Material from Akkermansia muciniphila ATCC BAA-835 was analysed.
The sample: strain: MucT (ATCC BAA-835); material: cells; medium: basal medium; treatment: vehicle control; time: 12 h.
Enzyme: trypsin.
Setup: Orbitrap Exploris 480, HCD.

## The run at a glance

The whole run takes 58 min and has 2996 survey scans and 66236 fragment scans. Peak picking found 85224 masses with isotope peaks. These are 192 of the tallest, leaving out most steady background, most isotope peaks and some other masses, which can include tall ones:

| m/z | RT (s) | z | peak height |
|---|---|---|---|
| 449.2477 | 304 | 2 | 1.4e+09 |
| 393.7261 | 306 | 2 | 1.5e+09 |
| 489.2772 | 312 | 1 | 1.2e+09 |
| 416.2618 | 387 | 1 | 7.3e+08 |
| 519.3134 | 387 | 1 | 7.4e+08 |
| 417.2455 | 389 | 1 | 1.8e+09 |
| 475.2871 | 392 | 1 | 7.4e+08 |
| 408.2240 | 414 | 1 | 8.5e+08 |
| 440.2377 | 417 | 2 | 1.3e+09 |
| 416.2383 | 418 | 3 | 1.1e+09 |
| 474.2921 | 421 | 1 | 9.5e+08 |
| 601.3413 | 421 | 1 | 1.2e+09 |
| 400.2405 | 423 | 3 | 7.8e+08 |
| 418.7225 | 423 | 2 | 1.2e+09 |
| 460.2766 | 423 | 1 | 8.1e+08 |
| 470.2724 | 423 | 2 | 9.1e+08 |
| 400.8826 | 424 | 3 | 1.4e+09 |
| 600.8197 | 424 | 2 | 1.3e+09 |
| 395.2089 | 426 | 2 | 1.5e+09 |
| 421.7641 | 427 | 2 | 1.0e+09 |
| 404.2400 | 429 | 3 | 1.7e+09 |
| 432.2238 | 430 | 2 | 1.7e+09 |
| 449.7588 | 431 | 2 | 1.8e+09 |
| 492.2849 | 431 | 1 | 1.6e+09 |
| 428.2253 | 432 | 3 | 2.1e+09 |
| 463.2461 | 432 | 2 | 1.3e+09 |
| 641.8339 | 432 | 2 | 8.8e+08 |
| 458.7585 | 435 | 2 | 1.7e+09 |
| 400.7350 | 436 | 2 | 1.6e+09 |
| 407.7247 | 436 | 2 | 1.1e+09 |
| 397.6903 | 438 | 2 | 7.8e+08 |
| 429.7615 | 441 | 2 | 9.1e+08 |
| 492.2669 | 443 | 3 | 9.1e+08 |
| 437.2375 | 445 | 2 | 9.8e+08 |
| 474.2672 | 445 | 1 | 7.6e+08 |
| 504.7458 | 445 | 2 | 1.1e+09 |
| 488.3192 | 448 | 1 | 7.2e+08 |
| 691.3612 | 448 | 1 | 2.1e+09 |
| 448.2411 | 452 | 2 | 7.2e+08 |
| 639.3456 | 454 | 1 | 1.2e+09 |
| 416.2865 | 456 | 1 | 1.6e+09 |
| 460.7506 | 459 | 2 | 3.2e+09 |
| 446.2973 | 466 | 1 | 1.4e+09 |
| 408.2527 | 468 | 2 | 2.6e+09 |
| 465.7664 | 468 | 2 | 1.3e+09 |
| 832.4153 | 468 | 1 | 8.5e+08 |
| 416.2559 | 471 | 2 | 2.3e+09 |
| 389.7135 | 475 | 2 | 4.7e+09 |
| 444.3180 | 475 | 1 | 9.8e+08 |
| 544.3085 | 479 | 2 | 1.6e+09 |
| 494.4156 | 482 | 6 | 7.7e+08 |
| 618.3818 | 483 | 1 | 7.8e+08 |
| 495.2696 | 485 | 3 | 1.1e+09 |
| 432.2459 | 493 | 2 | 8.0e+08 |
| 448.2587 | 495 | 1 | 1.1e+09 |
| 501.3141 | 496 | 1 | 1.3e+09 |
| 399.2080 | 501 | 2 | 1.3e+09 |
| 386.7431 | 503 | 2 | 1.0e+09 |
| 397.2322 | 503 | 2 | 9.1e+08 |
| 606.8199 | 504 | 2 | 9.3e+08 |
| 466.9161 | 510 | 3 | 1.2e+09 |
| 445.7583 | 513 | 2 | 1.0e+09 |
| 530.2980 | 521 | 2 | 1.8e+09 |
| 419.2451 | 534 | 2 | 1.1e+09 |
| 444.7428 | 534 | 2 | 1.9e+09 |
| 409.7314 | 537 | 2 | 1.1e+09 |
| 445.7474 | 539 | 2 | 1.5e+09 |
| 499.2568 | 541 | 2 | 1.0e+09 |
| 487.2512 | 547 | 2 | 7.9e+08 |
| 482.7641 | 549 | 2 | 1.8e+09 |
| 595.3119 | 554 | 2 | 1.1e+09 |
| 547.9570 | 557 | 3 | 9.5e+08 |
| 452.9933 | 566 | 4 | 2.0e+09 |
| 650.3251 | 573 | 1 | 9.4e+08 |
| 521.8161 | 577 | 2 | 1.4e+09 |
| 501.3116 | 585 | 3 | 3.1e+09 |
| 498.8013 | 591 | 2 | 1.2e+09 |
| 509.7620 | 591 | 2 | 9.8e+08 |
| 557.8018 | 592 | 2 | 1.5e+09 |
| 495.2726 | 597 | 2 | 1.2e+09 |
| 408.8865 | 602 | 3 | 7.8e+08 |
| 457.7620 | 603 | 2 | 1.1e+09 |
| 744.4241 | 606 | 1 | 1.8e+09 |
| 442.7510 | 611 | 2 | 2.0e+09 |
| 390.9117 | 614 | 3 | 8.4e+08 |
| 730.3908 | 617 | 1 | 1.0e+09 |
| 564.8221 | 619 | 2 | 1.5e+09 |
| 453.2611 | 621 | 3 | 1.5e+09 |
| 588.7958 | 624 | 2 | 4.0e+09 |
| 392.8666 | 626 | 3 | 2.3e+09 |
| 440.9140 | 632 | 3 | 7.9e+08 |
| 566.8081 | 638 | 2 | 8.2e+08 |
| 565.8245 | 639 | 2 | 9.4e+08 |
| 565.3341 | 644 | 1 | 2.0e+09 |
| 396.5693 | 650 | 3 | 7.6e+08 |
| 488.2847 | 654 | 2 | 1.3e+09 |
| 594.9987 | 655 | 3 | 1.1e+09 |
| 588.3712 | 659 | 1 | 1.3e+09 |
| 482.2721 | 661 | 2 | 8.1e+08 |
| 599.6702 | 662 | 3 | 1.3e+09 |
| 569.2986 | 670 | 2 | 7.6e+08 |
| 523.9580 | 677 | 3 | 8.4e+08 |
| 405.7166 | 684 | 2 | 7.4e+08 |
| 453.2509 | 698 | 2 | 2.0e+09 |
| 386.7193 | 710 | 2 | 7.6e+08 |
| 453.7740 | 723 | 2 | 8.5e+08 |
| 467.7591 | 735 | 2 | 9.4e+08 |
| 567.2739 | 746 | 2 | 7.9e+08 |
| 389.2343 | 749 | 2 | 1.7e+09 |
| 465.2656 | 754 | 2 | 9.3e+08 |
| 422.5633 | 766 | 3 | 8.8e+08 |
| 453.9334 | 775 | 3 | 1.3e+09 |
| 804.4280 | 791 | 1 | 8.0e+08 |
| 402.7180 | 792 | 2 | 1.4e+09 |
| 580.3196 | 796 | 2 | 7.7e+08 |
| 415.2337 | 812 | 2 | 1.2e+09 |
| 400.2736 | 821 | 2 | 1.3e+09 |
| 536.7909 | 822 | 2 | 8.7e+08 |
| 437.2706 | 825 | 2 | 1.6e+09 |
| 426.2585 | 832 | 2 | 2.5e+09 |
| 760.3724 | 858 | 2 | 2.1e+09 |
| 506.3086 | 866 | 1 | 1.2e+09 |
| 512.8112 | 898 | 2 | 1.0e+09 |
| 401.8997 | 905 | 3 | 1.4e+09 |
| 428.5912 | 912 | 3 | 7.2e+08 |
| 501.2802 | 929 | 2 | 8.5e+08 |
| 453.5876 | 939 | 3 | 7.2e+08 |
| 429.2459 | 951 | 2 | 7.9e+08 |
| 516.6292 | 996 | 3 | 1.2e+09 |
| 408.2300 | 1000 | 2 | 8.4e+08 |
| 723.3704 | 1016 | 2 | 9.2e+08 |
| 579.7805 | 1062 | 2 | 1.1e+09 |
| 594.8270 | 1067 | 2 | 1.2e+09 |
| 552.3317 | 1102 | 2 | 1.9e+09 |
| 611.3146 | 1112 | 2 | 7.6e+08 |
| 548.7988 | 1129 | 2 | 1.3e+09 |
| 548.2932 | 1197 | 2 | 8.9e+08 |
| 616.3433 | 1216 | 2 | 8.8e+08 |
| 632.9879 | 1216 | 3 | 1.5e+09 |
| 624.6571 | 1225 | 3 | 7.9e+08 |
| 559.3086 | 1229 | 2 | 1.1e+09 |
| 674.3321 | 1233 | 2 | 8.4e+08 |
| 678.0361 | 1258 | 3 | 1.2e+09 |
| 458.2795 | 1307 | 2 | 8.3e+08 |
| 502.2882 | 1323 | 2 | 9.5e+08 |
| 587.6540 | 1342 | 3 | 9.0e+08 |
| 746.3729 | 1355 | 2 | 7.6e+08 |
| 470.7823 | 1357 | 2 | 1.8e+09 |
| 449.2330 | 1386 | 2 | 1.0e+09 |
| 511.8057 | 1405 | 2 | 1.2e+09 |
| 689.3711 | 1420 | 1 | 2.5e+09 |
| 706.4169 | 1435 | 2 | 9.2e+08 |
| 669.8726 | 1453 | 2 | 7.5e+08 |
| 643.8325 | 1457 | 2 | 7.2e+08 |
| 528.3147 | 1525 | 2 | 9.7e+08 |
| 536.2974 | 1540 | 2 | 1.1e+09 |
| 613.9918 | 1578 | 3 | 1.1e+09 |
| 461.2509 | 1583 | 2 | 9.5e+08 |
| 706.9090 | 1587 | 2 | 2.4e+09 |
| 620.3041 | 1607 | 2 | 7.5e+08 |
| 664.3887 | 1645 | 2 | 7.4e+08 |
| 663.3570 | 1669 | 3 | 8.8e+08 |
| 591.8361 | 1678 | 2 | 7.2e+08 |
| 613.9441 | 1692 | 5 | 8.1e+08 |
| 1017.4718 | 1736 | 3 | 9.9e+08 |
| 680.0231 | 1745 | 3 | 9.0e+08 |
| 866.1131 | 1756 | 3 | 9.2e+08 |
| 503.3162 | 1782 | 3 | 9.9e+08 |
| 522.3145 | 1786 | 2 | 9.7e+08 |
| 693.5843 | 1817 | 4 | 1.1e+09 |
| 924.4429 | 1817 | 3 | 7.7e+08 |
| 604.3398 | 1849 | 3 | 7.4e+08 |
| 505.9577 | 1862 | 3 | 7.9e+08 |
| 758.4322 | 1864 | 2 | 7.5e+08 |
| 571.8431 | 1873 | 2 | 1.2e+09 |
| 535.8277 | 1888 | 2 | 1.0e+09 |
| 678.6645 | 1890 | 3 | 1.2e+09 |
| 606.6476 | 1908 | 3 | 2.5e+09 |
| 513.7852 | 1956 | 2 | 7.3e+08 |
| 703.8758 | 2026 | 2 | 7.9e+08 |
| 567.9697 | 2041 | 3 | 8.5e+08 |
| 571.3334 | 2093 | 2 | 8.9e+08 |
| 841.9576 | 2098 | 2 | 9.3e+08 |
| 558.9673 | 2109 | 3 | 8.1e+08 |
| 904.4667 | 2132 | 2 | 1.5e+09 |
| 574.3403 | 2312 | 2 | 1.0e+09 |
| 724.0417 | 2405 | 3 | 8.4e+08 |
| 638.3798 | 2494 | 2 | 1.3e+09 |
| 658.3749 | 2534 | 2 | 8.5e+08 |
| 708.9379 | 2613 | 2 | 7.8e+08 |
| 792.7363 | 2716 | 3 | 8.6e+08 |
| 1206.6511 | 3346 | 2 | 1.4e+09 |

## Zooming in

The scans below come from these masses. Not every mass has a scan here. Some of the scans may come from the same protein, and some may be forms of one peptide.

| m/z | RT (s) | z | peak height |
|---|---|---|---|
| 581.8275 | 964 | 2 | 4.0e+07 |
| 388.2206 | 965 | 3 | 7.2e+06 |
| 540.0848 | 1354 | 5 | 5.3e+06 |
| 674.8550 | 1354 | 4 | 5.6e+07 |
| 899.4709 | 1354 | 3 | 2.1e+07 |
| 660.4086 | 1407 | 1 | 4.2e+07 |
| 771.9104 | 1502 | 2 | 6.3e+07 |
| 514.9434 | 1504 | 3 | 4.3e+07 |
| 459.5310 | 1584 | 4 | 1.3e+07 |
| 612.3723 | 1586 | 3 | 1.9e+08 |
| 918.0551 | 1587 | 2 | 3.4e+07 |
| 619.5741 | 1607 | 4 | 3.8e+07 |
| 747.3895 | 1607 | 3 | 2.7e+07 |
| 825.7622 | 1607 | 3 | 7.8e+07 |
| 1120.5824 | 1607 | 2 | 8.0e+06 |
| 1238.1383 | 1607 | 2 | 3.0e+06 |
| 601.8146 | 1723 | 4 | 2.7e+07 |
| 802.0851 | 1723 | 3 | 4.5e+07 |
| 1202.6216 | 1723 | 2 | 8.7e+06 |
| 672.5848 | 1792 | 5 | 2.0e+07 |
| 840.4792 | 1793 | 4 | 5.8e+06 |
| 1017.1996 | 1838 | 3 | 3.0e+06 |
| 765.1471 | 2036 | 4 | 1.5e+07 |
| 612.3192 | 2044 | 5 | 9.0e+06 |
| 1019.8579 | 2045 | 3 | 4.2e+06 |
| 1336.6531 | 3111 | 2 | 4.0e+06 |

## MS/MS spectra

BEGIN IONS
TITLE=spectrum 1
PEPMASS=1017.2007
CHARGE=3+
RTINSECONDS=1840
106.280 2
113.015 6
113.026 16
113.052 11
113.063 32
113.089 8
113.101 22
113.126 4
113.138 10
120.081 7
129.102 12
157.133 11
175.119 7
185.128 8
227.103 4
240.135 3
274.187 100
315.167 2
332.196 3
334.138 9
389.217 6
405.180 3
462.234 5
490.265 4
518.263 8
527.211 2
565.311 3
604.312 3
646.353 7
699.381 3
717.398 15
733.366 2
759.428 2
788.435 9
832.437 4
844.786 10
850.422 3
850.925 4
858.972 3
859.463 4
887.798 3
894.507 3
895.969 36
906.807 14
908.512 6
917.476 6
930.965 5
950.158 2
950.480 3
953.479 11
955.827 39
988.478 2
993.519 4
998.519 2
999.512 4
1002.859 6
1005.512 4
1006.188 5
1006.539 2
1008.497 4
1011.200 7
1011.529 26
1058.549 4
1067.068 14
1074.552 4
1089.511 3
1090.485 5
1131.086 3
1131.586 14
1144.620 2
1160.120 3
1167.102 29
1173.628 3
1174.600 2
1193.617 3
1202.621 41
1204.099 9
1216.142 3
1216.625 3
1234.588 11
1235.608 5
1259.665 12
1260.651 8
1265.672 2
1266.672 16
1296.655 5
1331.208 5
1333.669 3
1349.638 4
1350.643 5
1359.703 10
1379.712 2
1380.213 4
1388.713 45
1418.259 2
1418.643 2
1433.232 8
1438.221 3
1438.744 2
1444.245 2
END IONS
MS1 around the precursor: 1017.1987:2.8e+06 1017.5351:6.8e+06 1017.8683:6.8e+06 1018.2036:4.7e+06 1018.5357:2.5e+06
Proposed peptides: {"AIFGEKAAEVKDTSLRVPSGCTGIVMDVR": "99%"}
Assigned peaks: 120.081 = imm(F) | 157.133 = a2 | 175.119 = y1 | 185.128 = b2 | 274.187 = y2 | 315.167 = b6-NH3 2+ | 332.196 = b3 | 334.138 = int. FGE | 389.217 = b4 | 462.234 = int. FGEK | 490.265 = a5 | 518.263 = b5 | 646.353 = b6 | 699.381 = b7-H2O | 717.398 = b7 | 788.435 = b8 | 858.972 = b16 2+ | 895.969 = y17 2+ | 906.807 = y26 3+ | 908.512 = b17 2+ | 917.476 = b9 | 953.479 = y18 2+ | 955.827 = y27 3+ | 993.519 = y28 3+ | 998.519 = b10-H2O | 999.512 = b10-NH3 | 1011.200 = parent-H2O 3+ | 1011.529 = parent-NH3 3+ | 1058.549 = y20-NH3 2+ | 1067.068 = y20 2+ | 1131.086 = b22 2+ | 1131.586 = y21 2+ | 1144.620 = b11 | 1167.102 = y22 2+ | 1193.617 = y23-H2O 2+ | 1202.621 = y23 2+ | 1216.142 = b24 2+ | 1234.588 = y12 | 1259.665 = b12 | 1265.672 = b25 2+ | 1266.672 = y24 2+ | 1331.208 = b26 2+ | 1333.669 = y13 | 1359.703 = y26 2+ | 1379.712 = b27-H2O 2+ | 1380.213 = b27-NH3 2+ | 1388.713 = b27 2+ | 1433.232 = y27 2+ | 1438.221 = b28 2+

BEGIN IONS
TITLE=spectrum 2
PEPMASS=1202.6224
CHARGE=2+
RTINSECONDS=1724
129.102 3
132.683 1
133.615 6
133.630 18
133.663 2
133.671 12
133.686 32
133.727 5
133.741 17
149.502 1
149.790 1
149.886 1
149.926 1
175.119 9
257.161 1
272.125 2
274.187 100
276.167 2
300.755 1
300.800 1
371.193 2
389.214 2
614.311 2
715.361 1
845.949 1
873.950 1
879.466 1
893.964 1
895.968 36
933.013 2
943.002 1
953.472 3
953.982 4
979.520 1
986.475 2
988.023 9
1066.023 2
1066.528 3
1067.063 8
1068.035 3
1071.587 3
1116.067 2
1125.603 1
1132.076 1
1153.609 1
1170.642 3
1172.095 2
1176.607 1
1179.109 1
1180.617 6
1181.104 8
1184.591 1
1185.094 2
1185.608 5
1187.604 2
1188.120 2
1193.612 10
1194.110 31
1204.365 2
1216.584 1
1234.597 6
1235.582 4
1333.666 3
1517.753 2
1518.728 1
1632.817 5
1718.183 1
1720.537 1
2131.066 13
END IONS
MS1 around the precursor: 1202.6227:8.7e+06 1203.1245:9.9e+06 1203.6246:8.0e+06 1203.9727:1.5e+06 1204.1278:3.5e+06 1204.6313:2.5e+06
Compared with scan 1, this peptide measures about 645.35 Da lighter. The peaks in common include that scan's y1, y2, y12, y13, y17 2+, y18 2+ and y20 2+. Shifted by that mass, divided by the ion's charge: that scan's b9 to 272.125 (b3 here), b12 to 614.311 (b6 here), b25 2+ to 943.002 (b19 2+ here), b27 2+ to 1066.023 (b21 2+ here).
Proposed peptides: {"AAEVKDTSLRVPSGCTGIVMDVR": "99%"}
Assigned peaks: 175.119 = y1 | 257.161 = y2-NH3 | 272.125 = b3 | 274.187 = y2 | 371.193 = b4 | 389.214 = y3 | 614.311 = b6 | 715.361 = b7 | 895.968 = y17 2+ | 943.002 = b19 2+ | 953.472 = y18 2+ | 953.982 = y18 2+ isotope | 1066.023 = b21 2+ | 1066.528 = b21 2+ isotope | 1067.063 = y20 2+ | 1071.587 = b10 | 1153.609 = b11-NH3 | 1170.642 = b11 | 1193.612 = parent-H2O 2+ | 1194.110 = parent-NH3 2+ | 1216.584 = y12-H2O | 1234.597 = y12 | 1333.666 = y13 | 2131.066 = b21

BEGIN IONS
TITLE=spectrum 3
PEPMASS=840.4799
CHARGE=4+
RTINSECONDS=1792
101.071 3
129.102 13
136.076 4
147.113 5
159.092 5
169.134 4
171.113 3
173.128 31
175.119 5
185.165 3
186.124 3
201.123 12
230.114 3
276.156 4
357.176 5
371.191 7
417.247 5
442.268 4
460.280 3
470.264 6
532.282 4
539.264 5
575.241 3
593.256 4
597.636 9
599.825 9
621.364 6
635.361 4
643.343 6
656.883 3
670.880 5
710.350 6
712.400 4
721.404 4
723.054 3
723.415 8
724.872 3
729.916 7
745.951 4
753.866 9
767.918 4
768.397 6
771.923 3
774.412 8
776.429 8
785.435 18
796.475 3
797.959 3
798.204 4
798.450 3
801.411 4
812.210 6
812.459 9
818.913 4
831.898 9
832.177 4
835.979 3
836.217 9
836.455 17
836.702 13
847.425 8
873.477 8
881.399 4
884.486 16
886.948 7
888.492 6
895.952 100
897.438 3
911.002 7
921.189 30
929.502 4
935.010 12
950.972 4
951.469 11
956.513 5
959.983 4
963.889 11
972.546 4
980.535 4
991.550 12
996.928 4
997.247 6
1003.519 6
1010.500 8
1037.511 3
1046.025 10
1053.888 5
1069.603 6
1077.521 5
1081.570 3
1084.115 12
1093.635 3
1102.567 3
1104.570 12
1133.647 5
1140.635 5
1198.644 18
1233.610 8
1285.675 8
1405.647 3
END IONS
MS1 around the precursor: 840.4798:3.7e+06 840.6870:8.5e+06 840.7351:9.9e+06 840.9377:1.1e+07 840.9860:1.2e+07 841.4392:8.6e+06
Proposed peptides: {"IGAEVKPGDILVGKITPKSETELAPEERLLR": "90%"}
Assigned peaks: 171.113 = b2 | 175.119 = y1 | 371.191 = b4 | 442.268 = a5 | 470.264 = b5 | 745.951 = b15 2+ | 771.923 = y13 2+ | 796.475 = b16 2+ | 797.959 = y29 4+ | 798.204 = y29 4+ isotope | 798.450 = y6-NH3 | 812.210 = y30 4+ | 812.459 = y30 4+ isotope | 835.979 = parent-H2O 4+ | 836.217 = parent-NH3 4+ | 884.486 = y15 2+ | 921.189 = y25 3+ | 935.010 = y16 2+ | 963.889 = y26 3+ | 980.535 = b10 | 991.550 = y17 2+ | 1084.115 = y19 2+ | 1093.635 = b11 | 1133.647 = y20 2+
Looks chimeric with: TVSEDRLKNLLATQPGTSYSPEVVNKDLER, 4+, precursor 840.69. Ions: 201.123 = b2 | 417.247 = y3 | 774.412 = y6 | 801.411 = b7 | 873.477 = y7 | 929.502 = b8 | 972.546 = y8 | 1198.644 = y10 | 1285.675 = y11

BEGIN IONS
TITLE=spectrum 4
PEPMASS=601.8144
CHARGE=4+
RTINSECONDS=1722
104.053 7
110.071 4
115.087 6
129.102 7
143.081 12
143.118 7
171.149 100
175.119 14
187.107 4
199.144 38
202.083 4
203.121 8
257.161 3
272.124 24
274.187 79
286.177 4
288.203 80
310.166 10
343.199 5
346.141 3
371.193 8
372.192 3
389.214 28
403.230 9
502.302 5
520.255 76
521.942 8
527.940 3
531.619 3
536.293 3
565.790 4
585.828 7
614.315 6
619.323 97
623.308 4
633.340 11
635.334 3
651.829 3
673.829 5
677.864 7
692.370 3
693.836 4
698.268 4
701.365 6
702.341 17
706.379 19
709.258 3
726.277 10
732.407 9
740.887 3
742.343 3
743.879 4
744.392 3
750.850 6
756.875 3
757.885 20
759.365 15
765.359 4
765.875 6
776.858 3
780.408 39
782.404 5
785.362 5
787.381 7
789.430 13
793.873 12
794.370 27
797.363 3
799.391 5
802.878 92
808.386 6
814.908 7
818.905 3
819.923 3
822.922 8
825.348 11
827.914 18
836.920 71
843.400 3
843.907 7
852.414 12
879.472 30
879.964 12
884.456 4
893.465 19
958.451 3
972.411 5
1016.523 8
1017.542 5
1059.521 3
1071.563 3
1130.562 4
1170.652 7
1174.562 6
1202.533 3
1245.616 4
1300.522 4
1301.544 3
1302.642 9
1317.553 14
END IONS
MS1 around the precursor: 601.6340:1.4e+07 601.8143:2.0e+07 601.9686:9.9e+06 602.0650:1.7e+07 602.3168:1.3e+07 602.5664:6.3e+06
The same neutral mass as scan 2, in a different charge state and at about the same time. The peaks in common include scan 2's b3, b4, b6, b11, y1, y2 and y3.
Proposed peptides: {"AAEVKDTSLRVPSGCTGIVMDVR": "99%"}
Assigned peaks: 104.053 = imm(M) | 115.087 = a2 | 143.081 = b2 | 175.119 = y1 | 257.161 = y2-NH3 | 272.124 = b3 | 274.187 = y2 | 310.166 = y5 2+ | 343.199 = a4 | 346.141 = int. VMD | 371.193 = b4 | 372.192 = y3-NH3 | 389.214 = y3 | 520.255 = y4 | 536.293 = b10 2+ | 585.828 = b11 2+ | 614.315 = b6 | 619.323 = y5 | 677.864 = b13 2+ | 706.379 = b14 2+ | 732.407 = y6 | 757.885 = b15 2+ | 785.362 = b8-NH3 | 789.430 = y7 | 827.914 = b17-H2O 2+ | 836.920 = b17 2+ | 884.456 = b18-H2O 2+ | 893.465 = b18 2+ | 1170.652 = b11
Looks chimeric with: VVSNGTDNHVFMVDLR, 3+, precursor 601.63. Ions: 199.144 = b2 | 286.177 = b3 | 288.203 = y2 | 403.230 = y3 | 502.302 = y4 | 633.340 = y5 | 780.408 = y6 | 879.472 = y7

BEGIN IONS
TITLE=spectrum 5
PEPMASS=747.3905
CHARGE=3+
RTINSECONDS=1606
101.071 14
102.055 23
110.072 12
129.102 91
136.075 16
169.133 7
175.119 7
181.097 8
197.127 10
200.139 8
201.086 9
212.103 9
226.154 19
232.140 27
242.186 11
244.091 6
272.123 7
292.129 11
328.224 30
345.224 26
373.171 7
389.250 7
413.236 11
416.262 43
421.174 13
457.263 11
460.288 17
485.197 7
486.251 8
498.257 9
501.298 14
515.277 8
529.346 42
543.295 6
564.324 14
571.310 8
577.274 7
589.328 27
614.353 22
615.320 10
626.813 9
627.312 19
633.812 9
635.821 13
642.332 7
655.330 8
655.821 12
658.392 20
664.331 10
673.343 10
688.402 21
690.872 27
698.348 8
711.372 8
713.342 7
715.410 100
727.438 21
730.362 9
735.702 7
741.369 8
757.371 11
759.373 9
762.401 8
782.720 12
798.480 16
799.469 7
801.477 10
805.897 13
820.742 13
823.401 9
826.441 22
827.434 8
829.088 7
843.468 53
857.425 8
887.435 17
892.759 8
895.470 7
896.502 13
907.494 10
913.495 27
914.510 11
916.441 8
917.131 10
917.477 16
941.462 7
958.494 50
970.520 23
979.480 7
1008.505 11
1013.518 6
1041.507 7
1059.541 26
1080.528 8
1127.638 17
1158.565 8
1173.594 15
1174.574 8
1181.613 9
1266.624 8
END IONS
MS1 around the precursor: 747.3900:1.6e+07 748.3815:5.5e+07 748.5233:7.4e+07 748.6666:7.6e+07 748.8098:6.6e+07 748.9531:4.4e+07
Proposed peptides: {"IKTGDVLADGPNTDQGELALGR": "98%"}
Assigned peaks: 101.071 = imm(Q) | 102.055 = imm(E) | 175.119 = y1 | 212.103 = int. PN | 232.140 = y2 | 242.186 = b2 | 244.091 = int. DQ | 272.123 = int. GDV | 345.224 = y3 | 373.171 = int. TGDV | 413.236 = y8-H2O 2+ | 416.262 = y4 | 498.257 = b5-NH3 | 515.277 = b5 | 529.346 = y5 | 614.353 = b6 | 626.813 = y12-H2O 2+ | 627.312 = y12-NH3 2+ | 635.821 = y12 2+ | 655.330 = y13-H2O 2+ | 655.821 = y13-NH3 2+ | 658.392 = y6 | 664.331 = y13 2+ | 713.342 = y14-NH3 2+ | 715.410 = y7 | 727.438 = b7 | 757.371 = y15 2+ | 798.480 = b8 | 826.441 = y8-NH3 | 843.468 = y8 | 913.495 = b9 | 941.462 = y9-NH3 | 958.494 = y9 | 970.520 = b10 | 1059.541 = y10 | 1173.594 = y11 | 1181.613 = b12

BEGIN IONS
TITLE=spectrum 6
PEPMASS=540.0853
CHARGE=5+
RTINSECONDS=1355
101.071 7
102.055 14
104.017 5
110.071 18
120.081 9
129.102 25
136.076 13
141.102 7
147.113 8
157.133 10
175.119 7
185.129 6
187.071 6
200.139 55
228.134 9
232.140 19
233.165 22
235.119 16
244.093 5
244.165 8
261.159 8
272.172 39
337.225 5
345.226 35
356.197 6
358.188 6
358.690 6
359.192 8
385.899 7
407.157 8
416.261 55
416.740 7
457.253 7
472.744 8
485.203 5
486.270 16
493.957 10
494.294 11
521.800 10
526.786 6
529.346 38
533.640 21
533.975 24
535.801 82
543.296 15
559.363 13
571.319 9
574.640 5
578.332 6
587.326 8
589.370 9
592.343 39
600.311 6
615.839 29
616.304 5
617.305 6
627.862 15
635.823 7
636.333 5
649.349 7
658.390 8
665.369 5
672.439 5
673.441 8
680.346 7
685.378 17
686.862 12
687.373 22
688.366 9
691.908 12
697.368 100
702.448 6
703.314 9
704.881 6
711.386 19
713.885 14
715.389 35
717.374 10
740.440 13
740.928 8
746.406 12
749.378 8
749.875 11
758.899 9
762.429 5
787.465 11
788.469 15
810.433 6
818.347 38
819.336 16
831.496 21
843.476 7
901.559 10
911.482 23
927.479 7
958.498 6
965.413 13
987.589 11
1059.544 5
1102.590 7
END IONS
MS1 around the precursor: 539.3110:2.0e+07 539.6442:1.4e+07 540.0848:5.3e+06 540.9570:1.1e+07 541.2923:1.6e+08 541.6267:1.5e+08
Compared with scan 5, the neutral mass is about 456.24 Da heavier. Shared peaks include scan 5's y3, y4, y5, y6, y8, y9, y10 and y12 2+.
Proposed peptides: {"RGDKIKTGDVLADGPNTDQGELALGR": "99%"}
Assigned peaks: 101.071 = imm(Q) | 102.055 = imm(E) | 175.119 = y1 | 232.140 = y2 | 244.093 = int. ADG | 345.226 = y3 | 416.261 = y4 | 457.253 = b4 | 486.270 = b9 2+ | 529.346 = y5 | 535.801 = b10 2+ | 592.343 = b11 2+ | 627.862 = b12 2+ | 635.823 = y12 2+ | 658.390 = y6 | 680.346 = b20 3+ | 685.378 = b13 2+ | 704.881 = b14-H2O 2+ | 713.885 = b14 2+ | 810.433 = b16-H2O 2+ | 843.476 = y8 | 927.479 = b18 2+ | 958.498 = y9 | 1059.544 = y10

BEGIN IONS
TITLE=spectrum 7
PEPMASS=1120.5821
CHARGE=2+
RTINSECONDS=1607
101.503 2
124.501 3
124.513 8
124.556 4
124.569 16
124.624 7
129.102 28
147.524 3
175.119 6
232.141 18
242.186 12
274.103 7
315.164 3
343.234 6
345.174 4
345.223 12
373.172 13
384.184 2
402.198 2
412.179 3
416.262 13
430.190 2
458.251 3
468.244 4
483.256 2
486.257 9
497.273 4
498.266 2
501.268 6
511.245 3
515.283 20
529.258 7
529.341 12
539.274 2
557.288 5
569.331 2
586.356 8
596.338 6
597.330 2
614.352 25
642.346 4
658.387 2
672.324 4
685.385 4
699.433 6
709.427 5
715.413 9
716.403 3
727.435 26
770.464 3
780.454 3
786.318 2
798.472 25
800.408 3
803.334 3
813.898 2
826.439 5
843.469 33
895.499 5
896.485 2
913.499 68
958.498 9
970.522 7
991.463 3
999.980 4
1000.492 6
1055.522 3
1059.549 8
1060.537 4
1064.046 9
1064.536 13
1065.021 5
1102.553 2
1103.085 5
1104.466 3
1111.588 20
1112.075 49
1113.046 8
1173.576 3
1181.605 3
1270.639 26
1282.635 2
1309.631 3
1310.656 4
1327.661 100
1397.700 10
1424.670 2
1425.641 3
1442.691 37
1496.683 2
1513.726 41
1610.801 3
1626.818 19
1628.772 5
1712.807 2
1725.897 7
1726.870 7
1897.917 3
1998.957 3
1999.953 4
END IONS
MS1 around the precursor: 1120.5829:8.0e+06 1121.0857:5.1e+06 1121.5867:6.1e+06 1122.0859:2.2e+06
Same neutral mass as scan 5, at another charge and at about the same time. The peaks in common include that scan's y4, y5, y6, y7, y8, y9, y10 and y11.
Proposed peptides: {"IKTGDVLADGPNTDQGELALGR": "99%"}
Assigned peaks: 175.119 = y1 | 232.141 = y2 | 242.186 = b2 | 274.103 = int. TGD | 343.234 = b3 | 345.223 = y3 | 373.172 = int. TGDV | 402.198 = int. KTGD | 416.262 = y4 | 497.273 = b5-H2O | 515.283 = b5 | 529.341 = y5 | 586.356 = a6 | 596.338 = b6-H2O | 597.330 = b6-NH3 | 614.352 = b6 | 658.387 = y6 | 709.427 = b7-H2O | 715.413 = y7 | 727.435 = b7 | 780.454 = b8-H2O | 798.472 = b8 | 813.898 = y16 2+ | 826.439 = y8-NH3 | 843.469 = y8 | 895.499 = b9-H2O | 896.485 = b9-NH3 | 913.499 = b9 | 958.498 = y9 | 970.522 = b10 | 991.463 = y20-NH3 2+ | 999.980 = y20 2+ | 1055.522 = y21-NH3 2+ | 1059.549 = y10 | 1064.046 = y21 2+ | 1111.588 = parent-H2O 2+ | 1112.075 = parent-NH3 2+ | 1173.576 = y11 | 1181.605 = b12 | 1270.639 = y12 | 1309.631 = y13-H2O | 1327.661 = y13 | 1397.700 = b14 | 1424.670 = y14-H2O | 1425.641 = y14-NH3 | 1442.691 = y14 | 1496.683 = y15-NH3 | 1513.726 = y15 | 1626.818 = y16 | 1725.897 = y17 | 1897.917 = y19 | 1998.957 = y20 | 1999.953 = y20 isotope

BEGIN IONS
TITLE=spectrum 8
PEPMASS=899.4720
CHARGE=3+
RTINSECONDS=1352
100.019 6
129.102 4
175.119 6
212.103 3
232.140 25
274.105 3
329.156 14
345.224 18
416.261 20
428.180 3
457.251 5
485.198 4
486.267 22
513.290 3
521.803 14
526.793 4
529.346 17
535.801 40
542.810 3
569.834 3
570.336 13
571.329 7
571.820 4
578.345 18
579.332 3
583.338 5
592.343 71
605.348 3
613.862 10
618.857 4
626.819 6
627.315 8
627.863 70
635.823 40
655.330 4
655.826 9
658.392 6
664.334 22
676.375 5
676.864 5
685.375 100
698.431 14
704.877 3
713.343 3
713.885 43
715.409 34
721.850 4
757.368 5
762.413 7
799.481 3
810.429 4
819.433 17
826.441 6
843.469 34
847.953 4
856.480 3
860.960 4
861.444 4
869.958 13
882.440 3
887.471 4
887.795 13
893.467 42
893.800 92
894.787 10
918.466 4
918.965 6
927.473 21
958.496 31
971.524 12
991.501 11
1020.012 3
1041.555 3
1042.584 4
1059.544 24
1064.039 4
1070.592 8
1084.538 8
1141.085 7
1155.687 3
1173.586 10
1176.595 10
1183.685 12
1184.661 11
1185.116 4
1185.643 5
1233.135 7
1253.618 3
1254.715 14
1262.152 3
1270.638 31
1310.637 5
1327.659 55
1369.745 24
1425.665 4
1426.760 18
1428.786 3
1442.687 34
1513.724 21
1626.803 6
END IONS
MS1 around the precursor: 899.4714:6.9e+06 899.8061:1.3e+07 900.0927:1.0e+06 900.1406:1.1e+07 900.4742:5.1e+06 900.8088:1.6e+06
The same neutral mass as scan 6, at another charge and at about the same time. Recurring here: that scan's y3, y4, y5, y6, y8, y9, y10 and y12 2+.
Proposed peptides: {"RGDKIKTGDVLADGPNTDQGELALGR": "99%"}
Assigned peaks: 175.119 = y1 | 212.103 = int. PN | 232.140 = y2 | 274.105 = int. TGD | 329.156 = b3 | 345.224 = y3 | 416.261 = y4 | 428.180 = int. PNTD | 457.251 = b4 | 486.267 = b9 2+ | 526.793 = b10-H2O 2+ | 529.346 = y5 | 535.801 = b10 2+ | 570.336 = b5 | 583.338 = b11-H2O 2+ | 592.343 = b11 2+ | 618.857 = b12-H2O 2+ | 626.819 = y12-H2O 2+ | 627.315 = y12-NH3 2+ | 627.863 = b12 2+ | 635.823 = y12 2+ | 655.330 = y13-H2O 2+ | 655.826 = y13-NH3 2+ | 658.392 = y6 | 664.334 = y13 2+ | 676.375 = b13-H2O 2+ | 676.864 = b13-NH3 2+ | 685.375 = b13 2+ | 698.431 = b6 | 704.877 = b14-H2O 2+ | 713.885 = b14 2+ | 715.409 = y7 | 721.850 = y14 2+ | 757.368 = y15 2+ | 762.413 = b15 2+ | 799.481 = b7 | 810.429 = b16-H2O 2+ | 819.433 = b16 2+ | 826.441 = y8-NH3 | 843.469 = y8 | 860.960 = b17-H2O 2+ | 861.444 = b17-NH3 2+ | 869.958 = b17 2+ | 893.467 = parent-H2O 3+ | 893.800 = parent-NH3 3+ | 918.466 = b18-H2O 2+ | 918.965 = b18-NH3 2+ | 927.473 = b18 2+ | 958.496 = y9 | 971.524 = b9 | 991.501 = b19 2+ | 1020.012 = b20 2+ | 1059.544 = y10 | 1064.039 = y21 2+ | 1070.592 = b10 | 1084.538 = b21 2+ | 1141.085 = b22 2+ | 1155.687 = a11 | 1173.586 = y11 | 1176.595 = b23 2+ | 1183.685 = b11 | 1233.135 = b24 2+ | 1253.618 = y12-NH3 | 1254.715 = b12 | 1270.638 = y12 | 1310.637 = y13-NH3 | 1327.659 = y13 | 1369.745 = b13 | 1425.665 = y14-NH3 | 1426.760 = b14 | 1442.687 = y14 | 1513.724 = y15 | 1626.803 = y16

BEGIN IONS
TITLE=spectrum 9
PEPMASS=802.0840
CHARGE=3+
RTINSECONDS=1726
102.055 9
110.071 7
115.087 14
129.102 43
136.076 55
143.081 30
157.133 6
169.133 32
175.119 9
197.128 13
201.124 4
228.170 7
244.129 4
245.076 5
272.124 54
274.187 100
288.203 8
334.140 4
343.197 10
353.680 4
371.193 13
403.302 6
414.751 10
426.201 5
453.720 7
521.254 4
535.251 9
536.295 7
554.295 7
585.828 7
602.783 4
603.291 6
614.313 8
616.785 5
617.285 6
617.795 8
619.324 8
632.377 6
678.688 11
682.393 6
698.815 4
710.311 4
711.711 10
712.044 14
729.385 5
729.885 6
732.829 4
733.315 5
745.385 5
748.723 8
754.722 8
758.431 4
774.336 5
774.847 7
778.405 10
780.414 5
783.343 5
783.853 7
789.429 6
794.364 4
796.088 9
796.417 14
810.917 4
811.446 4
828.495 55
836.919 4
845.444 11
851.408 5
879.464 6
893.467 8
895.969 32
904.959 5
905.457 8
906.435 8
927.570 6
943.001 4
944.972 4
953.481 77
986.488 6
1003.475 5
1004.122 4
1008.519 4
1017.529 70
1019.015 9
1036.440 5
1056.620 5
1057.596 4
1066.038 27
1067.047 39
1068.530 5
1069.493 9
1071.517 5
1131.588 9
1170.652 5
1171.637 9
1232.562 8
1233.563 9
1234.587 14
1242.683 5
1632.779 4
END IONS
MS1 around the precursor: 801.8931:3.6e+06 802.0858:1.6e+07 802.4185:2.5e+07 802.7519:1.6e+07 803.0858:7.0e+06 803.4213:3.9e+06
The same neutral mass as scan 2, in a different charge state and at about the same time. Recurring here: scan 2's b11, b19 2+, b21 2+, y1, y2, y12, y17 2+ and y18 2+.
Proposed peptides: {"AAEVKDTSLRVPSGCTGIVMDVR": "99%"}
Assigned peaks: 102.055 = imm(E) | 115.087 = a2 | 143.081 = b2 | 169.133 = int. VP-CO | 175.119 = y1 | 197.128 = int. VP | 201.124 = int. SL | 228.170 = int. VK | 244.129 = a3 | 272.124 = b3 | 274.187 = y2 | 343.197 = a4 | 371.193 = b4 | 536.295 = b10 2+ | 585.828 = b11 2+ | 614.313 = b6 | 617.795 = y12 2+ | 619.324 = y5 | 711.711 = y20 3+ | 712.044 = y20 3+ isotope | 745.385 = y14 2+ | 754.722 = y21 3+ | 778.405 = y22 3+ | 789.429 = y7 | 796.088 = parent-H2O 3+ | 796.417 = parent-NH3 3+ | 836.919 = b17 2+ | 845.444 = y16 2+ | 893.467 = b18 2+ | 895.969 = y17 2+ | 943.001 = b19 2+ | 944.972 = y18-NH3 2+ | 953.481 = y18 2+ | 1008.519 = b20 2+ | 1017.529 = y19 2+ | 1066.038 = b21 2+ | 1131.588 = y21 2+ | 1170.652 = b11 | 1234.587 = y12

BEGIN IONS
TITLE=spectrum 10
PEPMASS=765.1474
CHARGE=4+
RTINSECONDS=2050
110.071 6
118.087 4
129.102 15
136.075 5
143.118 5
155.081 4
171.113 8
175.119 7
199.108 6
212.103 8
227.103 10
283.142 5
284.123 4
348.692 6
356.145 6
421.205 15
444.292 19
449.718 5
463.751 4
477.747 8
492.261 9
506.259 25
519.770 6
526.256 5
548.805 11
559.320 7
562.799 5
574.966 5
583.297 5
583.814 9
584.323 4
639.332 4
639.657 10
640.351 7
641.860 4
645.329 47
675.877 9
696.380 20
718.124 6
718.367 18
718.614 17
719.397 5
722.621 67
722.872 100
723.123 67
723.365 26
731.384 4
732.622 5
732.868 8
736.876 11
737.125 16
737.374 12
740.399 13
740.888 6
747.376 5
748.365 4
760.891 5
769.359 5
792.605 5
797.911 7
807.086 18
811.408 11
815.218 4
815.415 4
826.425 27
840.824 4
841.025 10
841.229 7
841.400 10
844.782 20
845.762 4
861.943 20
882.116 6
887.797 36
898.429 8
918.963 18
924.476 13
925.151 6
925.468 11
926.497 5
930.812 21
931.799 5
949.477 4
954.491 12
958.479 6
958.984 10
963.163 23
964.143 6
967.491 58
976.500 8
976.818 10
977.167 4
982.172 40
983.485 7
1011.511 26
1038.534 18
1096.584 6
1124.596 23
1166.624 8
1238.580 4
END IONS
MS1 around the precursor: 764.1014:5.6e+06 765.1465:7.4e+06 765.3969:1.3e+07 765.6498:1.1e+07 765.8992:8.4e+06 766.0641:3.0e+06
Proposed peptides: {"LGPEEITRDIPNAGDEALKNLDHDGVIR": "99%"}
Assigned peaks: 110.071 = imm(H) | 143.118 = a2 | 155.081 = int. GP | 171.113 = b2 | 175.119 = y1 | 199.108 = int. PE-CO | 212.103 = int. PN | 227.103 = int. PE | 283.142 = int. PNA | 284.123 = int. GPE | 348.692 = y6 2+ | 356.145 = int. PEE | 444.292 = y4 | 506.259 = b9 2+ | 519.770 = y9 2+ | 526.256 = b5 | 559.320 = y5 | 562.799 = b10 2+ | 574.966 = y16 3+ | 583.814 = y10 2+ | 639.332 = b6 | 645.329 = y18 3+ | 675.877 = y12 2+ | 696.380 = y6 | 722.621 = y26 4+ | 722.872 = y26 4+ isotope | 723.123 = y26 4+ 2nd isotope | 723.365 = b14-H2O 2+ | 736.876 = y27 4+ | 737.125 = y27 4+ isotope | 737.374 = y27 4+ 2nd isotope | 740.399 = y13 2+ | 760.891 = parent-NH3 4+ | 797.911 = y14 2+ | 807.086 = y22 3+ | 811.408 = y7 | 826.425 = y15 2+ | 844.782 = y23 3+ | 861.943 = y16 2+ | 887.797 = y24 3+ | 918.963 = y17 2+ | 930.812 = y25 3+ | 958.479 = y18-H2O 2+ | 958.984 = y18-NH3 2+ | 963.163 = y26 3+ | 967.491 = y18 2+ | 982.172 = y27 3+ | 1011.511 = b9 | 1038.534 = y9 | 1124.596 = b10 | 1166.624 = y10

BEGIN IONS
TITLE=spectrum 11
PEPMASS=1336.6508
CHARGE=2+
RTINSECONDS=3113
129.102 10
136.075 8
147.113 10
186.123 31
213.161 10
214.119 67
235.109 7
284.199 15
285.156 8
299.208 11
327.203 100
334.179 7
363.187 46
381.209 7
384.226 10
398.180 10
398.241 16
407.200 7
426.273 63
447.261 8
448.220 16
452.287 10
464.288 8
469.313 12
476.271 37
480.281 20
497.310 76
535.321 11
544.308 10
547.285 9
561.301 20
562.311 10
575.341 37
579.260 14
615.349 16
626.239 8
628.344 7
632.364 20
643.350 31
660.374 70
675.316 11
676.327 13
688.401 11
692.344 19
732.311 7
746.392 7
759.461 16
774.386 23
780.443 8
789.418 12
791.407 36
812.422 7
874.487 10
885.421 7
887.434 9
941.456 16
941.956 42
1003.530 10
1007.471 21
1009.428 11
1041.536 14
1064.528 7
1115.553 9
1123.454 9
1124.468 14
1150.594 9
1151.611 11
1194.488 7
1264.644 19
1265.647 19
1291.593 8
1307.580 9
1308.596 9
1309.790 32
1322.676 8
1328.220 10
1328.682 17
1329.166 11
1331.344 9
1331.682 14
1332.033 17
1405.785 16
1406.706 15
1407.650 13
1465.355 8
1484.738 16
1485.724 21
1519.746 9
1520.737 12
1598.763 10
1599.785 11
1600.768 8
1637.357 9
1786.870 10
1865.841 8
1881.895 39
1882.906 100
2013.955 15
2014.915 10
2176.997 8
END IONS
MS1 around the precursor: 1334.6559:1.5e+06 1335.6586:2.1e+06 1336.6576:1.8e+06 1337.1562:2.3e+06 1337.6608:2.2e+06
Proposed peptides: {"NVLVAYMPWNGYNFEDAIVISEK": "90%"}
Assigned peaks: 129.102 = y1-H2O | 136.075 = imm(Y) | 147.113 = y1 | 186.123 = a2 | 213.161 = int. VL | 214.119 = b2 | 235.109 = int. AY | 284.199 = int. LVA | 299.208 = a3 | 327.203 = b3 | 334.179 = int. VAY | 363.187 = y3 | 398.180 = int. PWN | 426.273 = b4 | 447.261 = int. LVAY | 469.313 = a5 | 476.271 = y4 | 480.281 = b5-NH3 | 497.310 = b5 | 575.341 = y5 | 643.350 = b6-NH3 | 660.374 = b6 | 732.311 = int. PWNGYN | 759.461 = y7 | 774.386 = b7-NH3 | 791.407 = b7 | 874.487 = y8 | 941.456 = y16 2+ | 1003.530 = y9 | 1150.594 = y10 | 1264.644 = y11 | 1265.647 = y11 isotope | 1484.738 = y13 | 1598.763 = y14 | 1881.895 = y16

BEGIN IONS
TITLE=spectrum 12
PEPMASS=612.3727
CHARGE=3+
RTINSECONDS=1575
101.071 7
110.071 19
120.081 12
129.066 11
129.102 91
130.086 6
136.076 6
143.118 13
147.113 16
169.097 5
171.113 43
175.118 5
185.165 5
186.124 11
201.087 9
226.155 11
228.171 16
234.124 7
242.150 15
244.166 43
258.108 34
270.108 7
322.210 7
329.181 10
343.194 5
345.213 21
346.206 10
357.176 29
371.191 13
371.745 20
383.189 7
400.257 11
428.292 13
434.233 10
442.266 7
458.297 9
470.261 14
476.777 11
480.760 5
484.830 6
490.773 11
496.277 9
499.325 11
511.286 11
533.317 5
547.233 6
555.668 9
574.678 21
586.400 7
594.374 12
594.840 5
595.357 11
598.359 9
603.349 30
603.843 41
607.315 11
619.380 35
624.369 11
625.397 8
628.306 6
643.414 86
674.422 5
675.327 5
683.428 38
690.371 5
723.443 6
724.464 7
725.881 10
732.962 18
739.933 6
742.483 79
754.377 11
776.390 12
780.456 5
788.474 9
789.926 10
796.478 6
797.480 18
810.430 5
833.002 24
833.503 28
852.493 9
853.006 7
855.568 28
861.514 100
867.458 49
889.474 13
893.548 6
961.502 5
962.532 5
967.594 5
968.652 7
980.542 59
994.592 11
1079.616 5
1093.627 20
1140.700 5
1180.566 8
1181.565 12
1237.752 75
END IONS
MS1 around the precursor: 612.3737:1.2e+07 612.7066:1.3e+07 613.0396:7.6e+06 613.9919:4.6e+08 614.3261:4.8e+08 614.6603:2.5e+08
Relative to scan 3, the neutral mass is about 1523.79 Da lighter. Recurring here: that scan's b2, b4, b5, b10, b11 and b16 2+. Shifted by that mass, divided by the ion's charge: scan 3's y19 2+ to 322.210 (y6 2+ here), y20 2+ to 371.745 (y7 2+ here).
Proposed peptides: {"IGAEVKPGDILVGKITPK": "99%"}
Assigned peaks: 101.071 = int. GA-CO | 129.066 = int. GA | 129.102 = y1-H2O | 130.086 = y1-NH3 | 143.118 = a2 | 147.113 = y1 | 171.113 = b2 | 186.124 = int. GK | 201.087 = int. AE | 226.155 = y2-H2O | 228.171 = int. VK | 242.150 = b3 | 244.166 = y2 | 258.108 = int. GAE | 270.108 = int. PGD | 322.210 = y6 2+ | 345.213 = y3 | 357.176 = int. GAEV | 371.191 = b4 | 371.745 = y7 2+ | 400.257 = int. GKIT | 428.292 = y8 2+ | 434.233 = b9 2+ | 442.266 = a5 | 458.297 = y4 | 470.261 = b5 | 484.830 = y9 2+ | 490.773 = b10 2+ | 496.277 = int. PGDIL | 555.668 = y16 3+ | 574.678 = y17 3+ | 598.359 = b6 | 619.380 = y12 2+ | 643.414 = y6 | 674.422 = y13-H2O 2+ | 683.428 = y13 2+ | 732.962 = y14 2+ | 742.483 = y7 | 788.474 = y15-H2O 2+ | 796.478 = b16 2+ | 797.480 = y15 2+ | 833.002 = y16 2+ | 833.503 = y16 2+ isotope | 853.006 = y17-NH3 2+ | 855.568 = y8 | 861.514 = y17 2+ | 867.458 = b9 | 962.532 = b10-H2O | 968.652 = y9 | 980.542 = b10 | 1093.627 = b11 | 1140.700 = y11 | 1237.752 = y12

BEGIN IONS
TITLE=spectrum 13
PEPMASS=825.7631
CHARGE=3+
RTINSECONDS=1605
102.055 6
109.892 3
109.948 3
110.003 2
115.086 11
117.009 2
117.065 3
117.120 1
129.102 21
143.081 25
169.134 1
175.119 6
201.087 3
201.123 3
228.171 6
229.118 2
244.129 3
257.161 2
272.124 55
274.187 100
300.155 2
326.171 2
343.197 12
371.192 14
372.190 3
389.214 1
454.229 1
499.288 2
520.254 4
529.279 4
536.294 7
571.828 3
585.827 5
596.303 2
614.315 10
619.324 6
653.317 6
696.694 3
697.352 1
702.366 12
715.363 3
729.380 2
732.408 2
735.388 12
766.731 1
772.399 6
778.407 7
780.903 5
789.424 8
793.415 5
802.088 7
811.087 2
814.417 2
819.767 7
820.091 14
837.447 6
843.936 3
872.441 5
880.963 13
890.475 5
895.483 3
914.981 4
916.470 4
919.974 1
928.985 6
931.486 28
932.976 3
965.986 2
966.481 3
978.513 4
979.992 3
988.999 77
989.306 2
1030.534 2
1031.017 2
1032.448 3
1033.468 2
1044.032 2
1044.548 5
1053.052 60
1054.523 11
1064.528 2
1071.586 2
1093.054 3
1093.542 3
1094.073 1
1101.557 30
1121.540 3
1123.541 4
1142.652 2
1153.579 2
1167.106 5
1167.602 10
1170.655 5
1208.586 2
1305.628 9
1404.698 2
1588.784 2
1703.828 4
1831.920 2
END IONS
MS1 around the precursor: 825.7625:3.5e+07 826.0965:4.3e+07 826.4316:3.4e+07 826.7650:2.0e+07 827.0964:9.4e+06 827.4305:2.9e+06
Relative to scan 2, this peptide measures about 71.04 Da heavier. Recurring here: scan 2's b4, b6, b7, b10, b11, y1, y2 and y3. Moved by the same mass, divided by the ion's charge: that scan's b19 2+ to 978.513, b21 2+ to 1101.557, y12 to 1305.628, y13 to 1404.698, y17 2+ to 931.486.
Proposed peptides: {"AAEVKDTSLRVPSGC[Propionamide]TGIVMDVR": "90%"}
Assigned peaks: 102.055 = imm(E) | 115.086 = a2 | 143.081 = b2 | 175.119 = y1 | 201.087 = int. AE | 201.123 = int. SL | 228.171 = int. VK | 229.118 = int. EV | 244.129 = a3 | 257.161 = y2-NH3 | 272.124 = b3 | 274.187 = y2 | 300.155 = int. AEV | 343.197 = a4 | 371.192 = b4 | 372.190 = y3-NH3 | 389.214 = y3 | 499.288 = b5 | 520.254 = y4 | 536.294 = b10 2+ | 585.827 = b11 2+ | 596.303 = b6-H2O | 614.315 = b6 | 619.324 = y5 | 653.317 = y12 2+ | 697.352 = b7-H2O | 715.363 = b7 | 732.408 = y6 | 735.388 = y20 3+ | 772.399 = y7-NH3 | 778.407 = y21 3+ | 780.903 = y14 2+ | 789.424 = y7 | 793.415 = b15 2+ | 802.088 = y22 3+ | 819.767 = parent-H2O 3+ | 820.091 = parent-NH3 3+ | 837.447 = y15 2+ | 843.936 = b16 2+ | 872.441 = b17 2+ | 880.963 = y16 2+ | 890.475 = y8 | 919.974 = b18-H2O 2+ | 928.985 = b18 2+ | 931.486 = y17 2+ | 978.513 = b19 2+ | 979.992 = y18-H2O 2+ | 988.999 = y18 2+ | 1044.032 = b20 2+ | 1053.052 = y19 2+ | 1064.528 = y9 | 1071.586 = b10 | 1094.073 = y20-NH3 2+ | 1101.557 = b21 2+ | 1121.540 = y10 | 1142.652 = a11 | 1167.106 = y21 2+ | 1167.602 = y21 2+ isotope | 1170.655 = b11 | 1208.586 = y11 | 1305.628 = y12 | 1404.698 = y13

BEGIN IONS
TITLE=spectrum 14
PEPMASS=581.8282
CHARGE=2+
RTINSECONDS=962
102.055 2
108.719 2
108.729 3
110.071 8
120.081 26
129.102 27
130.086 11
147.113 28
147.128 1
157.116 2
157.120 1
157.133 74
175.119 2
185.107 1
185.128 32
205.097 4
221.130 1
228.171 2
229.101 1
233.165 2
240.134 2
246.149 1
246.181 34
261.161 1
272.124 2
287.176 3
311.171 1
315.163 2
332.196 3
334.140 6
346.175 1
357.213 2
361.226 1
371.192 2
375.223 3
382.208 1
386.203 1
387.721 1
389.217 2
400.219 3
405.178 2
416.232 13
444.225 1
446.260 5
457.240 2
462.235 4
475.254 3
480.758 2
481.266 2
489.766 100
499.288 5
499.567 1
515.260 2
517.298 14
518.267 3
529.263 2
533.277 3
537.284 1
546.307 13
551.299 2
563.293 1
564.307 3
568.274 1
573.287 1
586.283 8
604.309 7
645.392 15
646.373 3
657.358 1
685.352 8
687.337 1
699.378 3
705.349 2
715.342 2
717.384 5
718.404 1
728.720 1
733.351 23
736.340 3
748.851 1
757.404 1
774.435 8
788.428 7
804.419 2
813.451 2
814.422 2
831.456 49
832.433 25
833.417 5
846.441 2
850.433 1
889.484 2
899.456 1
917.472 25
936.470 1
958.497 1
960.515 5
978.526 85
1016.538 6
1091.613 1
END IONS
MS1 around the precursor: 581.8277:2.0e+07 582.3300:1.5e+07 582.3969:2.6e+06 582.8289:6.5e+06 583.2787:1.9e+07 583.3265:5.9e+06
Compared with scan 1, this peptide measures about 1886.94 Da lighter. The peaks in common include scan 1's b2, b3, b4, b8 and b9. Moved by the same mass, divided by the ion's charge: scan 1's y26 2+ to 416.232 (y8 2+ here), y27 2+ to 489.766 (y9 2+ here).
Proposed peptides: {"AIFGEKAAEVK": "99%"}
Assigned peaks: 102.055 = imm(E) | 120.081 = imm(F) | 129.102 = y1-H2O | 130.086 = y1-NH3 | 147.113 = y1 | 157.133 = a2 | 185.128 = b2 | 205.097 = int. FG | 228.171 = y2-H2O | 233.165 = int. IF-CO | 246.181 = y2 | 261.161 = int. IF | 272.124 = int. AAE | 315.163 = int. GEK | 332.196 = b3 | 334.140 = int. FGE | 357.213 = y3-H2O | 371.192 = int. AAEV | 375.223 = y3 | 386.203 = b8-NH3 2+ | 387.721 = y7 2+ | 389.217 = b4 | 400.219 = int. EKAA | 416.232 = y8 2+ | 446.260 = y4 | 462.235 = int. FGEK | 480.758 = y9-H2O 2+ | 489.766 = y9 2+ | 499.288 = y5-H2O | 517.298 = y5 | 546.307 = y10 2+ | 645.392 = y6 | 699.378 = b7-H2O | 757.404 = y7-NH3 | 774.435 = y7 | 788.428 = b8 | 813.451 = y8-H2O | 814.422 = y8-NH3 | 831.456 = y8 | 899.456 = b9-H2O | 917.472 = b9 | 960.515 = y9-H2O | 978.526 = y9 | 1016.538 = b10 | 1091.613 = y10

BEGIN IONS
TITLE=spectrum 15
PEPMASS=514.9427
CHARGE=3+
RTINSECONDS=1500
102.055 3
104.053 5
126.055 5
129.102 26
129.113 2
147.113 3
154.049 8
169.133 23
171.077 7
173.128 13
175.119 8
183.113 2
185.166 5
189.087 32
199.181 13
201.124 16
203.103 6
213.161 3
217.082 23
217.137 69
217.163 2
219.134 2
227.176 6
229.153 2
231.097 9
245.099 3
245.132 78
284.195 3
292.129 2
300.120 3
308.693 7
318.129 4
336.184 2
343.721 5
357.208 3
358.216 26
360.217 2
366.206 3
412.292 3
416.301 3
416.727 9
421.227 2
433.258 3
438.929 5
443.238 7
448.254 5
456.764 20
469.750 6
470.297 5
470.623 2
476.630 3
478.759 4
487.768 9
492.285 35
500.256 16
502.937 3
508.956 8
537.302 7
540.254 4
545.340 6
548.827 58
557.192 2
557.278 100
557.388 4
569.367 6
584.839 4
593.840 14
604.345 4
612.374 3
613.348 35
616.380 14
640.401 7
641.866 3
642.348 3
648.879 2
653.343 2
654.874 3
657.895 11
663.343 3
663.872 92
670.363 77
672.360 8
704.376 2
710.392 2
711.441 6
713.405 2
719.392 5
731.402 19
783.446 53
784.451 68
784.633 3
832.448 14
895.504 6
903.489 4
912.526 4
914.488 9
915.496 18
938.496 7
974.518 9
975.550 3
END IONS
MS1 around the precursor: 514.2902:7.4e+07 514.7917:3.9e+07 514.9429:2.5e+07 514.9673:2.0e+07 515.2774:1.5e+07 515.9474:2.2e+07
Proposed peptides: {"SETELAPEERLLR": "99%"}
Assigned peaks: 102.055 = imm(E) | 129.113 = imm(R) | 175.119 = y1 | 189.087 = a2 | 217.082 = b2 | 300.120 = b3-H2O | 318.129 = b3 | 343.721 = y5 2+ | 448.254 = y7-NH3 2+ | 456.764 = y7 2+ | 492.285 = y8 2+ | 548.827 = y9 2+ | 557.388 = y4 | 604.345 = y10-H2O 2+ | 613.348 = y10 2+ | 663.872 = y11 2+ | 719.392 = y12-H2O 2+ | 895.504 = y7-NH3 | 912.526 = y7
Looks chimeric with: DLKLVAATDAERLK, 3+, precursor 514.97. Ions: 147.113 = y1 | 416.301 = y3 | 470.297 = b4 | 545.340 = y4 | 569.367 = b5 | 616.380 = y5 | 640.401 = b6 | 711.441 = b7 | 731.402 = y6 | 832.448 = y7 | 903.489 = y8

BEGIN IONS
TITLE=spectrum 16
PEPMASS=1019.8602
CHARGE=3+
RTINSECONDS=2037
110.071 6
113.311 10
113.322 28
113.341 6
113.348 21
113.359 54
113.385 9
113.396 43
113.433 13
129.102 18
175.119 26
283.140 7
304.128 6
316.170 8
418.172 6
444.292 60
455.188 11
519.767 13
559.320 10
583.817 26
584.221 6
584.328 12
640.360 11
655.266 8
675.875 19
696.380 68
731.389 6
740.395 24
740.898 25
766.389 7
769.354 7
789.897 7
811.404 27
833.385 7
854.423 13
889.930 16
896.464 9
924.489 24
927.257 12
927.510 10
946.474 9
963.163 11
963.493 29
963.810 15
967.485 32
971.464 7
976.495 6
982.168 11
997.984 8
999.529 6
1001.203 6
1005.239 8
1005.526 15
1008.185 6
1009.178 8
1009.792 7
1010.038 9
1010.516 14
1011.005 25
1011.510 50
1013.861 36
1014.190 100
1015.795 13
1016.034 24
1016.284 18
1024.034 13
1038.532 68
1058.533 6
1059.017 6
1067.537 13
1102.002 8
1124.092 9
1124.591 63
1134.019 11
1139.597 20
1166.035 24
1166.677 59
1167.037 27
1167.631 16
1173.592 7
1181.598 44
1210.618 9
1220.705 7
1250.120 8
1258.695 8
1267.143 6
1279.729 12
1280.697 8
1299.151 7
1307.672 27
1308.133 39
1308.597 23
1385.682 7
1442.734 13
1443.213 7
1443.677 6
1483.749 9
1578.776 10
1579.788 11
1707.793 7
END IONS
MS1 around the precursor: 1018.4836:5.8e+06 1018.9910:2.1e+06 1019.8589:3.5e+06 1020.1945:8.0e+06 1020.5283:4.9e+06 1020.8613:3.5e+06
Same neutral mass as scan 10, in a different charge state and at about the same time. Recurring here: scan 10's y6, y7, y9, y9 2+, y10 2+, y12 2+, y18 2+ and y27 3+.
Proposed peptides: {"LGPEEITRDIPNAGDEALKNLDHDGVIR": "98%"}
Assigned peaks: 110.071 = imm(H) | 175.119 = y1 | 283.140 = int. PNA | 444.292 = y4 | 455.188 = int. PNAGD | 519.767 = y9 2+ | 559.320 = y5 | 583.817 = y10 2+ | 640.360 = y11 2+ | 675.875 = y12 2+ | 696.380 = y6 | 731.389 = y13-H2O 2+ | 789.897 = b15 2+ | 811.404 = y7 | 854.423 = b16 2+ | 889.930 = b17 2+ | 924.489 = y8 | 946.474 = b18 2+ | 967.485 = y18 2+ | 982.168 = y27 3+ | 1010.516 = b19 2+ | 1011.510 = b9 | 1013.861 = parent-H2O 3+ | 1014.190 = parent-NH3 3+ | 1024.034 = y19 2+ | 1038.532 = y9 | 1058.533 = b20-H2O 2+ | 1059.017 = b20-NH3 2+ | 1067.537 = b20 2+ | 1124.092 = b21 2+ | 1124.591 = b10 | 1181.598 = b22 2+ | 1250.120 = b23 2+ | 1385.682 = b26 2+ | 1578.776 = b15 | 1579.788 = b15 isotope

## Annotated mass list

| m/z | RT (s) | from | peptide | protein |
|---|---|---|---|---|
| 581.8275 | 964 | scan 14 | AIFGEKAAEVK | rpoB |
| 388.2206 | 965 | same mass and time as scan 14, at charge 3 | AIFGEKAAEVK | rpoB |
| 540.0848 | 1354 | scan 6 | RGDKIKTGDVLADGPNTDQGELALGR | rpoB |
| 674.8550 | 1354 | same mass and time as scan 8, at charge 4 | RGDKIKTGDVLADGPNTDQGELALGR | rpoB |
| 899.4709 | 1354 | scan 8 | RGDKIKTGDVLADGPNTDQGELALGR | rpoB |
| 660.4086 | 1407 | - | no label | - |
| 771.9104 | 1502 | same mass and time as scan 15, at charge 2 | SETELAPEERLLR | rpoB |
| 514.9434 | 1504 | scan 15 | SETELAPEERLLR | rpoB |
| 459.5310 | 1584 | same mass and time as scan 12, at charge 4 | IGAEVKPGDILVGKITPK | rpoB |
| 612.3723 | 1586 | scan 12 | IGAEVKPGDILVGKITPK | rpoB |
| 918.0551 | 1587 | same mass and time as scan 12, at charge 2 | IGAEVKPGDILVGKITPK | rpoB |
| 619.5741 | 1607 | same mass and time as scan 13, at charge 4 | AAEVKDTSLRVPSGC[Propionamide]TGIVMDVR | rpoB |
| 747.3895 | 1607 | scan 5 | IKTGDVLADGPNTDQGELALGR | rpoB |
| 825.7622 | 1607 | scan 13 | AAEVKDTSLRVPSGC[Propionamide]TGIVMDVR | rpoB |
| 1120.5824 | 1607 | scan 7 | IKTGDVLADGPNTDQGELALGR | rpoB |
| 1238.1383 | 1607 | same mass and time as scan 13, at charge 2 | AAEVKDTSLRVPSGC[Propionamide]TGIVMDVR | rpoB |
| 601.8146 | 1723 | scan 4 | AAEVKDTSLRVPSGCTGIVMDVR | rpoB |
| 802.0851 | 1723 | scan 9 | AAEVKDTSLRVPSGCTGIVMDVR | rpoB |
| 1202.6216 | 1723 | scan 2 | AAEVKDTSLRVPSGCTGIVMDVR | rpoB |
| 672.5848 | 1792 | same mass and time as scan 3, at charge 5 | IGAEVKPGDILVGKITPKSETELAPEERLLR | rpoB |
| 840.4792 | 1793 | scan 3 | IGAEVKPGDILVGKITPKSETELAPEERLLR | rpoB |
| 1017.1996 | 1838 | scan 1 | AIFGEKAAEVKDTSLRVPSGCTGIVMDVR | rpoB |
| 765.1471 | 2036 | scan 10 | LGPEEITRDIPNAGDEALKNLDHDGVIR | rpoB |
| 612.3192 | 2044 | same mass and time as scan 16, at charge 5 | LGPEEITRDIPNAGDEALKNLDHDGVIR | rpoB |
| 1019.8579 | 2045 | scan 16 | LGPEEITRDIPNAGDEALKNLDHDGVIR | rpoB |
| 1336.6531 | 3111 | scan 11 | NVLVAYMPWNGYNFEDAIVISEK | rpoB |

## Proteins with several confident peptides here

- Scans 1, 2, 3, 4, 5, 6, 7, 8, 9, 10, 11, 12, 13, 14, 15 and 16: 10 peptides of DNA-directed RNA polymerase subunit beta (rpoB, B2UQY2). These scans cover residues 721-769 and 793-880 of its 1312 residues.